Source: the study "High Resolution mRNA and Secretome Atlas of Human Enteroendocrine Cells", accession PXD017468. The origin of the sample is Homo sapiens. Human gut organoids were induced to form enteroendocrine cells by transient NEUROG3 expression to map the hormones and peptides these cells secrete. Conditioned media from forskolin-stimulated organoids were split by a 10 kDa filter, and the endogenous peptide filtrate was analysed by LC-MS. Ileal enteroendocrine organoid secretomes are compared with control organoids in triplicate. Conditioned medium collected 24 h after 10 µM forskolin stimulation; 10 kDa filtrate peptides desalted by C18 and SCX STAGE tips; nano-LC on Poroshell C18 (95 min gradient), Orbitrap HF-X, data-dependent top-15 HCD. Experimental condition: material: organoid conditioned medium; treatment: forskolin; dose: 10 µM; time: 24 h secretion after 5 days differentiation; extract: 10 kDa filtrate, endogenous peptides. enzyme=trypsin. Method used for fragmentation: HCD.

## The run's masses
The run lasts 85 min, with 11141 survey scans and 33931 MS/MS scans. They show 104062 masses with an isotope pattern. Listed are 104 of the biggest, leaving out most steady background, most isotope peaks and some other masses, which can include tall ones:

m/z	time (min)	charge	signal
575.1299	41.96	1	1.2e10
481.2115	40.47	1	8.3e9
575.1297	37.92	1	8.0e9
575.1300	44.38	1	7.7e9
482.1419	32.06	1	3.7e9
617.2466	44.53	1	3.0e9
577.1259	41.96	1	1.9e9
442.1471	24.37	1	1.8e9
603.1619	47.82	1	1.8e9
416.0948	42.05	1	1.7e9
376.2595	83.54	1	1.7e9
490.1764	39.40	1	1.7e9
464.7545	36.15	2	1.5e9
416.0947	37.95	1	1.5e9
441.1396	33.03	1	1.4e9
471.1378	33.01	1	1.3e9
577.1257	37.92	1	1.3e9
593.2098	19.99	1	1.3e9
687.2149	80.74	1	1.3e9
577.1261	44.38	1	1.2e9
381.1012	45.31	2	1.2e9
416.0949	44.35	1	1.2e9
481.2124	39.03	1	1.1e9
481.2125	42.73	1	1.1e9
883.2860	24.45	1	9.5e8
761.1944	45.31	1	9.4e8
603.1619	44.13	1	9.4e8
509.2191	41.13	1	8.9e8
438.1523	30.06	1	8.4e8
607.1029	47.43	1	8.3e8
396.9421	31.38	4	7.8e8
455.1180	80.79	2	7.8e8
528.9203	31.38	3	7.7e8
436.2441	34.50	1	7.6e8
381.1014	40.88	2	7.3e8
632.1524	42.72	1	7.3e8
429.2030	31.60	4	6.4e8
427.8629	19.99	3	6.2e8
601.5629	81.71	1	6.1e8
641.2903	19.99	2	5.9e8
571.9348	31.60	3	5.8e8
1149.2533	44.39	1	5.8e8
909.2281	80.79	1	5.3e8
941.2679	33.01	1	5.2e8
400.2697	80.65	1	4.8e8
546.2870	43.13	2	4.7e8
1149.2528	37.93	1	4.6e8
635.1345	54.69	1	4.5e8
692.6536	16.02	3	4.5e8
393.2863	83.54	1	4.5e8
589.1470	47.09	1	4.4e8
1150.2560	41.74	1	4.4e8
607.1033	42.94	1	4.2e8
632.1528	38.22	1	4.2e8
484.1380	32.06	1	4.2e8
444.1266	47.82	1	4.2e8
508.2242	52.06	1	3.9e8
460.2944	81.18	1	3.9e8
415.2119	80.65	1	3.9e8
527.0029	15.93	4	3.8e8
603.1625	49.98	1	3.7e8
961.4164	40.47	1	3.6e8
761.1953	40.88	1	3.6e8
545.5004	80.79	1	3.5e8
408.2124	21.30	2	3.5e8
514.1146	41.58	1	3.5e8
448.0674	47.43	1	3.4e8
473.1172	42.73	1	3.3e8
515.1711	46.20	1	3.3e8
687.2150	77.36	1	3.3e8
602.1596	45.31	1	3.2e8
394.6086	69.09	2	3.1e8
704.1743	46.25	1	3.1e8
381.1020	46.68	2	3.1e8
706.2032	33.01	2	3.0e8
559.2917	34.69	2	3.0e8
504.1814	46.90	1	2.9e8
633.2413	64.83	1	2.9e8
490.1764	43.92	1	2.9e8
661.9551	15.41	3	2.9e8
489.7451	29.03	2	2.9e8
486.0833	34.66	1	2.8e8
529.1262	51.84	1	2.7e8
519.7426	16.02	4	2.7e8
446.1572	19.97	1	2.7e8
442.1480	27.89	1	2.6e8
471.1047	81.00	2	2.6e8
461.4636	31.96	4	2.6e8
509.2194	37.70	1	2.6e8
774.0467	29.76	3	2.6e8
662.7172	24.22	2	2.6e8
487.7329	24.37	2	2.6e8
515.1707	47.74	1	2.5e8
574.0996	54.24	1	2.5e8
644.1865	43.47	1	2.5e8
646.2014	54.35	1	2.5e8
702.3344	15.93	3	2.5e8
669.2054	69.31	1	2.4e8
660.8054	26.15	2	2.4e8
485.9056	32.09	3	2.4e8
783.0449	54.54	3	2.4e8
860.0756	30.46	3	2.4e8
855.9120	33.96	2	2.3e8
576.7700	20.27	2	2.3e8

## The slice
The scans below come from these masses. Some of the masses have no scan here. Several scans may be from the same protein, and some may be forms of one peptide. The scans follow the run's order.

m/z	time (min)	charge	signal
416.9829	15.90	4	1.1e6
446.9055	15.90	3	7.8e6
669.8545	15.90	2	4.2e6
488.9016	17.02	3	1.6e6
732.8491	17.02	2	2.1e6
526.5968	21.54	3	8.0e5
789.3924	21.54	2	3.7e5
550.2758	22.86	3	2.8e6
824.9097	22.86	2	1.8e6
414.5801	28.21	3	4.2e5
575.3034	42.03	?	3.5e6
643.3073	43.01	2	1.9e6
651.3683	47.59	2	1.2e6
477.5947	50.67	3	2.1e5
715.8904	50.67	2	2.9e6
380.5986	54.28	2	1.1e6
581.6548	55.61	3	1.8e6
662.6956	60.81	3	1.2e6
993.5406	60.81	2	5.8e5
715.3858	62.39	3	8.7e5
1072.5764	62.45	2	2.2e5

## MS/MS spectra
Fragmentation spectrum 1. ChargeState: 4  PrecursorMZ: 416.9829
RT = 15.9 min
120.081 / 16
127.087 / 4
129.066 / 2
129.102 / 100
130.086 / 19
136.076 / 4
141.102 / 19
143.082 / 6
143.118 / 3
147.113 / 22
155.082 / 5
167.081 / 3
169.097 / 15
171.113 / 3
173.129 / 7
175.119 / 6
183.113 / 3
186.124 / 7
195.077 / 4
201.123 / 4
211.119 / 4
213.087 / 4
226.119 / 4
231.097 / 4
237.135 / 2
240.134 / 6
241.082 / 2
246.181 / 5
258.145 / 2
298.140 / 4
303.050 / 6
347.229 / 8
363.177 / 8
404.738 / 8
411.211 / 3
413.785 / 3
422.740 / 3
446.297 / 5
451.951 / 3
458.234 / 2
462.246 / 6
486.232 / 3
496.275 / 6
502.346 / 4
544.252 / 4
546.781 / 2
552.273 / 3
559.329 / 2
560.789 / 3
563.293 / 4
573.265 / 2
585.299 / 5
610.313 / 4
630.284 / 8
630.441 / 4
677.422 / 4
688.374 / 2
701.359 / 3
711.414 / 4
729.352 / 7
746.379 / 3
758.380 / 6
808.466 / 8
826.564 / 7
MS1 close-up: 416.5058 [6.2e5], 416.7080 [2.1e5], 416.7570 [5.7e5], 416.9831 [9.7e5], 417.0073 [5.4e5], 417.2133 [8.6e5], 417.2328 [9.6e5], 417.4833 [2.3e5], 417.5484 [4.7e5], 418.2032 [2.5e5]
Peak labels:
y1	147.11
y2	246.18
y3	347.23
y4	446.30
y7	711.41
y8	808.47
y8²⁺	404.74
b2	171.11
b5	585.30
b7	729.35
b12²⁺	610.31
y1-H2O	129.10
y1-NH3	130.09
b14-H2O²⁺	701.36
a2	143.12
internal PGA	226.12
internal PGAH	363.18
internal PGAHV	462.25
internal AREE	486.23
internal PGAHVT	563.29
Possible peptides:
1. VAREESGKPGAHVTVK (99%)
Protein: Heterogeneous nuclear ribonucleoproteins A2/B1 (HNRNPA2B1, P22626)

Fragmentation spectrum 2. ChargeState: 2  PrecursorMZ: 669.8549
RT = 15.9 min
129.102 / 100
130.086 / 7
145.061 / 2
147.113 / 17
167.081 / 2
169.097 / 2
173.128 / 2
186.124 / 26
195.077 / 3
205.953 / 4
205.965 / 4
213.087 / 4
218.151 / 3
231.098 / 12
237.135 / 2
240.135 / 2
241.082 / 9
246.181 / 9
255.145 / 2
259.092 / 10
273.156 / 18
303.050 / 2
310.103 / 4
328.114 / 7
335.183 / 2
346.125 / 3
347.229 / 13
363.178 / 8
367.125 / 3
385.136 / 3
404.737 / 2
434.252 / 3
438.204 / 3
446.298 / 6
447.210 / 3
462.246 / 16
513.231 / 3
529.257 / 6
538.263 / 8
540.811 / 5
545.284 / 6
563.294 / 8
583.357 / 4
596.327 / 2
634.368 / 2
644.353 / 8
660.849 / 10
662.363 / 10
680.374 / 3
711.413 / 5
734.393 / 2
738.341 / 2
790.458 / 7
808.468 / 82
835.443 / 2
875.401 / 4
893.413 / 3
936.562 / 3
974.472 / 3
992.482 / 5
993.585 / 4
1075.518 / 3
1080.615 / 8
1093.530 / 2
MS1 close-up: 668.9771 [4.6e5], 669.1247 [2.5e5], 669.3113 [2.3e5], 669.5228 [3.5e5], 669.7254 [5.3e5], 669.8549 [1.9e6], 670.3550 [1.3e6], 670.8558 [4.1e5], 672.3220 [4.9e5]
Compared with scan 1, this peptide measures about 326.21 Da lighter. Recurring here: that scan's y1, y2, y3, y4, y7, y8 and y8²⁺. Shifted by that mass, divided by the ion's charge: that scan's b5 to 259.09 (b2 here), b12²⁺ to 447.21 (b9²⁺ here).
Peak labels:
y1	147.11
y2	246.18
y3	347.23
y4	446.30
y5	583.36
y7	711.41
y8	808.47
y8²⁺	404.74
y9	936.56
y10	993.59
y11	1080.62
y11²⁺	540.81
b2	259.09
b3	346.13
b9	893.41
b9²⁺	447.21
b10	992.48
b11	1093.53
y1-H2O	129.10
y1-NH3	130.09
y8-H2O	790.46
y12-H2O²⁺	596.33
b2-H2O	241.08
b3-H2O	328.11
b4-H2O	385.14
b5-H2O	513.23
b8-H2O	738.34
b9-H2O	875.40
b9-H2O²⁺	438.20
b10-H2O	974.47
b11-H2O	1075.52
b11-H2O²⁺	538.26
a2	231.10
parent-H2O²⁺	660.85
internal SG	145.06
internal GK	186.12
internal HV	237.14
internal SGK-H2O	255.15
internal SGK	273.16
internal PGAH	363.18
internal PGAHV	462.25
internal PGAHVT	563.29
Possible peptides:
1. EESGKPGAHVTVK (99%)
Protein: Heterogeneous nuclear ribonucleoproteins A2/B1 (HNRNPA2B1, P22626)

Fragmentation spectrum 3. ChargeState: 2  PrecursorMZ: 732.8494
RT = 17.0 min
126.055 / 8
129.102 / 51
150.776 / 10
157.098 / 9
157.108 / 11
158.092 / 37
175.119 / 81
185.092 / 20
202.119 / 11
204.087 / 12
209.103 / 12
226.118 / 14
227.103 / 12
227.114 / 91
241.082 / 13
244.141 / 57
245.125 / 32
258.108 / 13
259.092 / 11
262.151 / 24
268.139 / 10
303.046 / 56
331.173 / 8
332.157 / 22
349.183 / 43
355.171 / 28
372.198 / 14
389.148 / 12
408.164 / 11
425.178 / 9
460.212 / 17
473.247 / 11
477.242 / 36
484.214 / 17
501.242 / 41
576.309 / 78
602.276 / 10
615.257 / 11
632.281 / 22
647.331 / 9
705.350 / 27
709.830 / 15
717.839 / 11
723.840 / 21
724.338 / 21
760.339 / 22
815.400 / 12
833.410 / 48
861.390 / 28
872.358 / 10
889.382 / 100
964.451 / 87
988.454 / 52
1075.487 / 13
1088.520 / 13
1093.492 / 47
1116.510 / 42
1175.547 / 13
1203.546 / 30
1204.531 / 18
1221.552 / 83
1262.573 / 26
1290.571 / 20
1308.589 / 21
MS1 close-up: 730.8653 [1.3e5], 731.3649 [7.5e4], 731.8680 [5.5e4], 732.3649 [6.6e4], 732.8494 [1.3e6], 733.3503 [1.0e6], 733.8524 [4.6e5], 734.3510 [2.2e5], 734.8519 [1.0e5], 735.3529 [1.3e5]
Peak labels:
y1	175.12
y2	262.15
y3	349.18
y4	477.24
y5	576.31
y6	705.35
y7	833.41
y8	964.45
y9	1093.49
y10	1221.55
b2	244.14
b3	372.20
b4	501.24
b5	632.28
b6	760.34
b7	889.38
b8	988.45
b9	1116.51
b10	1203.55
b10²⁺	602.28
b11	1290.57
y1-H2O	157.11
y1-NH3	158.09
y2-NH3	245.13
y3-H2O	331.17
y3-NH3	332.16
y4-NH3	460.21
y7-H2O	815.40
y9-H2O	1075.49
y10-NH3	1204.53
b2-NH3	227.11
b3-NH3	355.17
b4-NH3	484.21
b5-NH3	615.26
b7-NH3	872.36
a4	473.25
a7	861.39
a9	1088.52
a10	1175.55
a11	1262.57
parent-H2O²⁺	723.84
parent-NH3²⁺	724.34
internal QE	258.11
internal QEM	389.15
Possible peptides:
1. SRQEMQEVQSSR (99%)
Protein: Heterogeneous nuclear ribonucleoproteins A2/B1 (HNRNPA2B1, P22626)

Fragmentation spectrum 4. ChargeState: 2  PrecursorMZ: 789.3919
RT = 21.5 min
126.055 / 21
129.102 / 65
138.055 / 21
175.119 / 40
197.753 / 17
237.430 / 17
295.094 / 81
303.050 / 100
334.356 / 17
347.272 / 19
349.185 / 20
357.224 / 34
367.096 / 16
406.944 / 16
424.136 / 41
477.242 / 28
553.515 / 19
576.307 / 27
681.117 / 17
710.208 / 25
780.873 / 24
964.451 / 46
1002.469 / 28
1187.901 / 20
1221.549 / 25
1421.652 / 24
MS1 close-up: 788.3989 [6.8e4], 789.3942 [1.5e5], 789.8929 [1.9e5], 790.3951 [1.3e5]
Compared with scan 3, the neutral mass is about 113.09 Da heavier. Recurring here: scan 3's y1, y3, y4, y5, y8 and y10. Moved by the same mass: that scan's b2 to 357.22 (b3 here), b7 to 1002.47 (b8 here).
Peak labels:
y1	175.12
y3	349.19
y4	477.24
y5	576.31
y8	964.45
y10	1221.55
b3	357.22
b8	1002.47
parent-NH3²⁺	780.87
Possible peptides:
1. LSRQEMQEVQSSR (99%)
Protein: Heterogeneous nuclear ribonucleoproteins A2/B1 (HNRNPA2B1, P22626)

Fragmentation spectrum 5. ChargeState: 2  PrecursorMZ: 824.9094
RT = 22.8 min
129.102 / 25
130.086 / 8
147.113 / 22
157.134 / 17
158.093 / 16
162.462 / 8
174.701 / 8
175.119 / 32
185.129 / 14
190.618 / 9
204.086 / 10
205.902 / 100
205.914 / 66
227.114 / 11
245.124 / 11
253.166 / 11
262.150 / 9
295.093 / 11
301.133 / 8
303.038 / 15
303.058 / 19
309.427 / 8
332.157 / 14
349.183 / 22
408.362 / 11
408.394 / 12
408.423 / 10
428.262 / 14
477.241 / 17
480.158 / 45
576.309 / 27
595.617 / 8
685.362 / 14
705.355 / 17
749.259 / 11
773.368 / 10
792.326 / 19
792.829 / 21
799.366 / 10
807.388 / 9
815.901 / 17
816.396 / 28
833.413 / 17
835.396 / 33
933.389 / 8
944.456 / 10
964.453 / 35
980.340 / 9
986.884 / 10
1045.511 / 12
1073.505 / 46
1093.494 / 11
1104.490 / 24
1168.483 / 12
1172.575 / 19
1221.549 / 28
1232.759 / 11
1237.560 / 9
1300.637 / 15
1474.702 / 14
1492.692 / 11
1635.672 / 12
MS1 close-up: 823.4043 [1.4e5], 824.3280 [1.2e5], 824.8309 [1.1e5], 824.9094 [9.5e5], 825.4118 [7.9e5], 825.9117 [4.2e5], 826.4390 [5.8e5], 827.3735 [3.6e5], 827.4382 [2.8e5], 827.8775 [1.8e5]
Against scan 4, this peptide measures about 71.04 Da heavier. Recurring here: that scan's y1, y3, y4, y5, y8 and y10. Moved by the same mass: that scan's b3 to 428.26 (b4 here), b8 to 1073.51 (b9 here).
Peak labels:
y1	175.12
y2	262.15
y3	349.18
y4	477.24
y5	576.31
y6	705.36
y7	833.41
y8	964.45
y9	1093.49
y10	1221.55
b2	185.13
b4	428.26
b6	685.36
b7	816.40
b8	944.46
b9	1073.51
b10	1172.58
b11	1300.64
b13	1474.70
y1-NH3	158.09
y2-NH3	245.12
y3-NH3	332.16
a2	157.13
a9	1045.51
parent-H2O²⁺	815.90
Possible peptides:
1. ALSRQEMQEVQSSR (99%)
Protein: Heterogeneous nuclear ribonucleoproteins A2/B1 (HNRNPA2B1, P22626)

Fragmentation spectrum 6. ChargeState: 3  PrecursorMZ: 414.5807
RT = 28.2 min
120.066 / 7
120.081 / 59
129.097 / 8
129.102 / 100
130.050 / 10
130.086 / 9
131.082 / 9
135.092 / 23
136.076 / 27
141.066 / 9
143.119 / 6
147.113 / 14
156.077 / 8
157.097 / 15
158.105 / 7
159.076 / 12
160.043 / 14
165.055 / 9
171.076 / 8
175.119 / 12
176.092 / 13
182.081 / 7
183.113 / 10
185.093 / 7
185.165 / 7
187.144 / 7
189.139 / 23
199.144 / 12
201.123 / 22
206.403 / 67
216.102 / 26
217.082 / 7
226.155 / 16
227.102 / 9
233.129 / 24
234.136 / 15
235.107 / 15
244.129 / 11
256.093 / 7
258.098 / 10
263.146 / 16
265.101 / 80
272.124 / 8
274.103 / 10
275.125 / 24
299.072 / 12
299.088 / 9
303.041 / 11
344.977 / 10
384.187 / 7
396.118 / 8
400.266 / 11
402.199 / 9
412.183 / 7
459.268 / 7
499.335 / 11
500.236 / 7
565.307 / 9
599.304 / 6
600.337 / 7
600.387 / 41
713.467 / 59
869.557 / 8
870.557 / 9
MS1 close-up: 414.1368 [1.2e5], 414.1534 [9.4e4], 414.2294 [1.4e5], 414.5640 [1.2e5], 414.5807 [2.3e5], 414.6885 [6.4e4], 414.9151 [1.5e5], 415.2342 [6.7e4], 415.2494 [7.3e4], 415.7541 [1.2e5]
Peak labels:
y3	400.27
y4	499.34
y5	600.39
y6	713.47
y8	869.56
b2	157.10
b5-H2O	412.18
a2	129.10
internal GTD-H2O	256.09
internal DGV	272.12
internal GTD	274.10
Possible peptides:
1. VGTDGVITVKRP (99%)
Protein: Cadherin-1 (CDH1, P12830)

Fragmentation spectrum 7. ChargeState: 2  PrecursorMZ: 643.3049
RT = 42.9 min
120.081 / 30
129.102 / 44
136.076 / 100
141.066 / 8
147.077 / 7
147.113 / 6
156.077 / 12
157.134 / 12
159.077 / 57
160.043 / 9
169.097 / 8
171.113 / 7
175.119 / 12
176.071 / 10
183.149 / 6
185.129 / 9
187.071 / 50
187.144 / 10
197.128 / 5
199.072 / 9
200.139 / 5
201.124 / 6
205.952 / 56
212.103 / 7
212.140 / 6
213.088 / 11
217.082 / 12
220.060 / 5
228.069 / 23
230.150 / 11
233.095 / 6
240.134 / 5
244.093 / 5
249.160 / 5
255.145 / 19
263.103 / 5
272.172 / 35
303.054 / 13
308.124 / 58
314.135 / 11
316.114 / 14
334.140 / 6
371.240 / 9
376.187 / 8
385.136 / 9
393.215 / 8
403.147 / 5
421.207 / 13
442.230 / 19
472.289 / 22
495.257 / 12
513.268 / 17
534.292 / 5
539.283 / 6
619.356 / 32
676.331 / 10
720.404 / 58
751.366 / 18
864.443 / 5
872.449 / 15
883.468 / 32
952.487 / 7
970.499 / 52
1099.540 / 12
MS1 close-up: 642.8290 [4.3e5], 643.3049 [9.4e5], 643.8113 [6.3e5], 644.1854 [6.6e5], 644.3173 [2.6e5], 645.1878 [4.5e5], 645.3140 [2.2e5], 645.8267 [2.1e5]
Peak labels:
y1	175.12
y2	272.17
y3	371.24
y4	472.29
y5	619.36
y6	720.40
y7	883.47
y8	970.50
y9	1099.54
b2	187.07
b3	316.11
b4	403.15
y2-NH3	255.15
y8-H2O	952.49
b4-H2O	385.14
a2	159.08
internal VP	197.13
internal ES-H2O	199.07
internal TV	201.12
internal ES	217.08
imm. F	120.08
imm. Y	136.08
Possible peptides:
1. DAESYTFTVPR (90%)
Protein: Cadherin-1 (CDH1, P12830)

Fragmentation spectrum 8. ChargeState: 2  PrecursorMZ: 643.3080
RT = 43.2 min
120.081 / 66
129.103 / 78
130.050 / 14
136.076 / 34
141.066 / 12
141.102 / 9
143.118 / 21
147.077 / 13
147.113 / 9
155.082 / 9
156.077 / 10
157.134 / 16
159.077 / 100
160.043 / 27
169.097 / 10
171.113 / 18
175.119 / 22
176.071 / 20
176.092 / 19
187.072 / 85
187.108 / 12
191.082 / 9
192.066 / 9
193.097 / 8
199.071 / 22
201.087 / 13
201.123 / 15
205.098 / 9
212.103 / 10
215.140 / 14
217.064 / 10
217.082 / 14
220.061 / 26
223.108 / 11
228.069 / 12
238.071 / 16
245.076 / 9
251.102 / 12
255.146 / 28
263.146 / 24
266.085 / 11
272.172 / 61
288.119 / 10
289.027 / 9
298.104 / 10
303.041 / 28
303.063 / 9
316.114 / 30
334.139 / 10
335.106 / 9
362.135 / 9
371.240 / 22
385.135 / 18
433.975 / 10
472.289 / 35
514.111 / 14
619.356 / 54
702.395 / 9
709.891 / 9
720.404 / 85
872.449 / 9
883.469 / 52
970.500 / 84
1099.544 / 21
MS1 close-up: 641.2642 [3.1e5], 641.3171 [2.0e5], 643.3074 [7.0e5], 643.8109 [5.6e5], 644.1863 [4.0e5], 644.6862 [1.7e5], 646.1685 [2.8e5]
Same precursor as scan 7 and at about the same time. The peaks in common include scan 7's y2, y3, y4, y5, y6, y7, y8 and y9.
Peak labels:
y1	175.12
y2	272.17
y3	371.24
y4	472.29
y5	619.36
y6	720.40
y7	883.47
y8	970.50
y9	1099.54
b2	187.07
b3	316.11
y2-NH3	255.15
y6-H2O	702.40
b3-H2O	298.10
b4-H2O	385.14
a2	159.08
a3	288.12
internal ES-H2O	199.07
internal AE	201.09
internal TV	201.12
internal ES	217.08
internal SY-CO	223.11
internal SY	251.10
imm. F	120.08
imm. Y	136.08
Possible peptides:
1. DAESYTFTVPR (99%)
Protein: Cadherin-1 (CDH1, P12830)

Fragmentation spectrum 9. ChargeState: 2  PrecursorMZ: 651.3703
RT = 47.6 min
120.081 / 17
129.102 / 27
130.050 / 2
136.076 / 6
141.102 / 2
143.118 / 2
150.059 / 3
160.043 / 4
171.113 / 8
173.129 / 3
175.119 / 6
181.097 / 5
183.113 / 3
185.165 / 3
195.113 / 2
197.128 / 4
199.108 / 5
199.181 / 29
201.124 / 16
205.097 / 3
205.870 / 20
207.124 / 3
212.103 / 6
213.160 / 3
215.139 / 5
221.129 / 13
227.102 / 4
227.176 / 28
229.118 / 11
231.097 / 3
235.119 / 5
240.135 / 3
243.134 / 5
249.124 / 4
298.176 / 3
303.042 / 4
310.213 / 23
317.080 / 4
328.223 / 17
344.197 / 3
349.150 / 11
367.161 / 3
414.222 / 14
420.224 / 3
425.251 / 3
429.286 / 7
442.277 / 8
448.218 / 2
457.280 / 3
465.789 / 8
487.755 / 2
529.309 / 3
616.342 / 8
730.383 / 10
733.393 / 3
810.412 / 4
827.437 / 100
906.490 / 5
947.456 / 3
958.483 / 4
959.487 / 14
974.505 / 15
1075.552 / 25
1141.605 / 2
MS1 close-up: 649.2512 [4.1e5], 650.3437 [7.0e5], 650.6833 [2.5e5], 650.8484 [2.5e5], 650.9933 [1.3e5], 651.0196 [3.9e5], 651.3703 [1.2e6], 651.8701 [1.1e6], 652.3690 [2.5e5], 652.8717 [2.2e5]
Peak labels:
y1	175.12
y4	442.28
y5	529.31
y6	616.34
y7	730.38
y8	827.44
y8²⁺	414.22
y9	974.51
y9²⁺	487.76
y10	1075.55
b2	227.18
b3	328.22
y4-NH3	425.25
y8-NH3	810.41
b3-H2O	310.21
b4-H2O	457.28
a2	199.18
internal GL-CO	143.12
internal GL	171.11
internal LT-H2O	197.13
internal PN	212.10
internal LT	215.14
internal TF-CO	221.13
internal TF	249.12
imm. F	120.08
Possible peptides:
1. LLTFPNSSPGLR (99%)
Protein: Cadherin-1 (CDH1, P12830)

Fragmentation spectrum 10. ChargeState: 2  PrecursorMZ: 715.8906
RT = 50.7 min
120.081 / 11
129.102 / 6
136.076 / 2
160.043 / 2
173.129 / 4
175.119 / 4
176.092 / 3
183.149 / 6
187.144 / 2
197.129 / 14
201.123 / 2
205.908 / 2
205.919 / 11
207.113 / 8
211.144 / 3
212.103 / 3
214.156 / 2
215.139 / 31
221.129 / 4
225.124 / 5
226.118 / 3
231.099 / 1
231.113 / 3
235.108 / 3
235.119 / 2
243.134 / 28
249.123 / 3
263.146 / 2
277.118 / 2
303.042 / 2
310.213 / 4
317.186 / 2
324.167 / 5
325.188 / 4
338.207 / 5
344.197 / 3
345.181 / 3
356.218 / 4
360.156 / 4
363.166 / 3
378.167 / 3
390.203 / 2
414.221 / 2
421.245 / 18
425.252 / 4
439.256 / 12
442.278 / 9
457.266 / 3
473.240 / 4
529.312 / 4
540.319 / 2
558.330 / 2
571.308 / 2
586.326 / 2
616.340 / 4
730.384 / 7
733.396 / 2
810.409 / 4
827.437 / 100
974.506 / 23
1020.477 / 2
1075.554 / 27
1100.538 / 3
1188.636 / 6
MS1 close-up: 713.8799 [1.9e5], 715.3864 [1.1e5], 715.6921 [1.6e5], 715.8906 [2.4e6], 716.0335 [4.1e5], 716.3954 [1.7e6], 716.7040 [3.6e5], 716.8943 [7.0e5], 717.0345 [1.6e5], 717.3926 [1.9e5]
Against scan 9, the neutral mass is about 129.04 Da heavier. Recurring here: scan 9's y4, y5, y6, y7, y8, y8²⁺, y9 and y10. Moved by the same mass: scan 9's b2 to 356.22 (b3 here), b3 to 457.27 (b4 here).
Peak labels:
y1	175.12
y4	442.28
y5	529.31
y6	616.34
y7	730.38
y8	827.44
y8²⁺	414.22
y9	974.51
y10	1075.55
y11	1188.64
b2	243.13
b3	356.22
b4	457.27
y4-NH3	425.25
y8-NH3	810.41
b2-H2O	225.12
b3-H2O	338.21
b4-H2O	439.26
b5-H2O	586.33
a2	215.14
internal PN	212.10
internal TF-CO	221.13
internal TF-H2O	231.11
internal TF	249.12
imm. F	120.08
Possible peptides:
1. ELLTFPNSSPGLR (99%)
Protein: Cadherin-1 (CDH1, P12830)

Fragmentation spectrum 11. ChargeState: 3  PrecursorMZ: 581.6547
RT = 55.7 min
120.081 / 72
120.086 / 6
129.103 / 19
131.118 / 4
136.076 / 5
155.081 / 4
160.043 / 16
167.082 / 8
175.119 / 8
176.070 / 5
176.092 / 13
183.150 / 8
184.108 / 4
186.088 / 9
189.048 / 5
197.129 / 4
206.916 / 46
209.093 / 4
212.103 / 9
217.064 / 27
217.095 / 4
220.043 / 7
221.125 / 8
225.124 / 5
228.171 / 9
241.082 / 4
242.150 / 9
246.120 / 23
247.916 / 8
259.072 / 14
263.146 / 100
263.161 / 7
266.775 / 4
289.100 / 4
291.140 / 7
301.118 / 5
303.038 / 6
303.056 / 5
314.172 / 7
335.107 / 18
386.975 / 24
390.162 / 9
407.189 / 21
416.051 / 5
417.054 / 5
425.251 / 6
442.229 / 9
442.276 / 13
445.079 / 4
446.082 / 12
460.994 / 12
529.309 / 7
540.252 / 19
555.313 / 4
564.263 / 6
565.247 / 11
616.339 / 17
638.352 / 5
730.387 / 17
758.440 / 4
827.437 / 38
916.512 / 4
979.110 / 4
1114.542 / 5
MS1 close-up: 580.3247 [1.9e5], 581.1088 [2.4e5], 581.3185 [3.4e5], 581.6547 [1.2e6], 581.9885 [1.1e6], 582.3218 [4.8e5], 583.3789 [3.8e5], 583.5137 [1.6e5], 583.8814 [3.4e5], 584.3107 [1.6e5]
Compared with scan 10, this peptide measures about 312.18 Da heavier. Recurring here: scan 10's y1, y4, y5, y6, y7 and y8. Moved by the same mass: scan 10's b2 to 555.31 (b5 here).
Peak labels:
y1	175.12
y4	442.28
y5	529.31
y6	616.34
y7	730.39
y8	827.44
b2	242.15
b4	442.23
b5	555.31
b8	916.51
y4-NH3	425.25
b2-NH3	225.12
internal AEL	314.17
imm. F	120.08
Possible peptides:
1. IQAELLTFPNSSPGLR (99%)
Protein: Cadherin-1 (CDH1, P12830)

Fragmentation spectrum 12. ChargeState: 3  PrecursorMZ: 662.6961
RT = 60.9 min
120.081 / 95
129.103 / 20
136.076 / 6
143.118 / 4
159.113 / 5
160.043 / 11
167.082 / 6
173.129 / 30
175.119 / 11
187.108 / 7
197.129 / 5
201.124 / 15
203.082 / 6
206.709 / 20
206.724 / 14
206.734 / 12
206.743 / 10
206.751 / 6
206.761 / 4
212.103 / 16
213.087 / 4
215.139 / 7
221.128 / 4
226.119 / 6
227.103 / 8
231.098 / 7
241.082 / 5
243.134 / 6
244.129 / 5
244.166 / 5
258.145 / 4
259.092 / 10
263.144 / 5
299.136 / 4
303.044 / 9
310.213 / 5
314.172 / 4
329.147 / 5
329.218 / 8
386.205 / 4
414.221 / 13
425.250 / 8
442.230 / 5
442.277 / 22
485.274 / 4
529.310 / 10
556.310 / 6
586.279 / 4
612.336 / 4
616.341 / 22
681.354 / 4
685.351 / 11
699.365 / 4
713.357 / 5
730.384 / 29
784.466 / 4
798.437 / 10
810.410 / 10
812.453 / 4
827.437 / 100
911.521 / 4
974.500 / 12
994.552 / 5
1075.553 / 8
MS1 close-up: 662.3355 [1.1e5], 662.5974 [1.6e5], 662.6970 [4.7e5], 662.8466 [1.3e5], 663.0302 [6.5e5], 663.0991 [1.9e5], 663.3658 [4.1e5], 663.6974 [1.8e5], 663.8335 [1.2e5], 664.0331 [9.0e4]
Relative to scan 11, the neutral mass is about 243.12 Da heavier. Shared peaks include that scan's y1, y4, y5, y6, y7 and y8. Shifted by that mass: scan 11's b2 to 485.27 (b5 here), b4 to 685.35 (b7 here), b5 to 798.44 (b8 here).
Peak labels:
y1	175.12
y4	442.28
y5	529.31
y6	616.34
y7	730.38
y8	827.44
y8²⁺	414.22
y9	974.50
y10	1075.55
b2	187.11
b3	244.13
b5	485.27
b6	556.31
b7	685.35
b8	798.44
b9	911.52
y4-NH3	425.25
y7-NH3	713.36
y8-NH3	810.41
b3-H2O	226.12
b10-H2O	994.55
a2	159.11
internal LT-H2O	197.13
internal PN	212.10
internal LT	215.14
internal EL	243.13
internal SGI	258.15
internal PNS	299.14
internal AEL	314.17
internal QAE	329.15
internal SGIQ	386.21
internal IQAE	442.23
imm. F	120.08
Possible peptides:
1. VSGIQAELLTFPNSSPGLR (99%)
Protein: Cadherin-1 (CDH1, P12830)

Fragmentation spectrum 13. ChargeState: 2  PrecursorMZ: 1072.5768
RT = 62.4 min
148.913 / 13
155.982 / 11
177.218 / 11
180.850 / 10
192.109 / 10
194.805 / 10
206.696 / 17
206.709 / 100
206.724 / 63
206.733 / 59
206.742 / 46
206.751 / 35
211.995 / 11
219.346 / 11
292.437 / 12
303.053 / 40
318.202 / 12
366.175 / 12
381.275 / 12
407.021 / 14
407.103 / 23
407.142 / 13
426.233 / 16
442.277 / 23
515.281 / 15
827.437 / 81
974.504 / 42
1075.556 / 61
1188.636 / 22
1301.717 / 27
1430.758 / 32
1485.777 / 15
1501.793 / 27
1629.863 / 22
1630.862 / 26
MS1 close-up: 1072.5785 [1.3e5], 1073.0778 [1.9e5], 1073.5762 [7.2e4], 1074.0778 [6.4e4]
Compared with scan 12, this peptide measures about 158.07 Da heavier. Shared peaks include that scan's y4, y8, y9 and y10.
Peak labels:
y4	442.28
y8	827.44
y9	974.50
y10	1075.56
y11	1188.64
y12	1301.72
y13	1430.76
y14	1501.79
y15	1629.86
b6	515.28
y15 iso1	1630.86
Possible peptides:
1. ASVSGIQAELLTFPNSSPGLR (90%)
Protein: Cadherin-1 (CDH1, P12830)

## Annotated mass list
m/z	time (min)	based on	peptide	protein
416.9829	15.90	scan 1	VAREESGKPGAHVTVK	HNRNPA2B1
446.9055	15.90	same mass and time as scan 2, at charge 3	EESGKPGAHVTVK	HNRNPA2B1
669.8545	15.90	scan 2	EESGKPGAHVTVK	HNRNPA2B1
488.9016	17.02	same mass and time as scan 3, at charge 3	SRQEMQEVQSSR	HNRNPA2B1
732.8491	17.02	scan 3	SRQEMQEVQSSR	HNRNPA2B1
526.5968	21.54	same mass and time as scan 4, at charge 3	LSRQEMQEVQSSR	HNRNPA2B1
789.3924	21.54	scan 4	LSRQEMQEVQSSR	HNRNPA2B1
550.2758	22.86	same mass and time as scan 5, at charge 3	ALSRQEMQEVQSSR	HNRNPA2B1
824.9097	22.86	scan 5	ALSRQEMQEVQSSR	HNRNPA2B1
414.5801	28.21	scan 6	VGTDGVITVKRP	CDH1
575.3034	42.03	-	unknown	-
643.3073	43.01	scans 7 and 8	DAESYTFTVPR	CDH1
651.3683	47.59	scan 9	LLTFPNSSPGLR	CDH1
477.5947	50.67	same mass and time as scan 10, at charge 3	ELLTFPNSSPGLR	CDH1
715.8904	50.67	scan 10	ELLTFPNSSPGLR	CDH1
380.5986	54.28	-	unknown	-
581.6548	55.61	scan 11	IQAELLTFPNSSPGLR	CDH1
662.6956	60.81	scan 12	VSGIQAELLTFPNSSPGLR	CDH1
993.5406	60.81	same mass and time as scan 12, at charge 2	VSGIQAELLTFPNSSPGLR	CDH1
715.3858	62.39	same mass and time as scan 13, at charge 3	ASVSGIQAELLTFPNSSPGLR	CDH1
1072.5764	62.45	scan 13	ASVSGIQAELLTFPNSSPGLR	CDH1

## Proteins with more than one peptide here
- Scans 1, 2, 3, 4 and 5: 5 peptides of Heterogeneous nuclear ribonucleoproteins A2/B1 (HNRNPA2B1, P22626). These scans cover residues 97-112 and 187-200 of its 353 residues.
- Scans 6, 7, 8, 9, 10, 11, 12 and 13: 7 peptides of Cadherin-1 (CDH1, P12830). These scans cover residues 33-43, 77-88 and 130-150 of its 882 residues.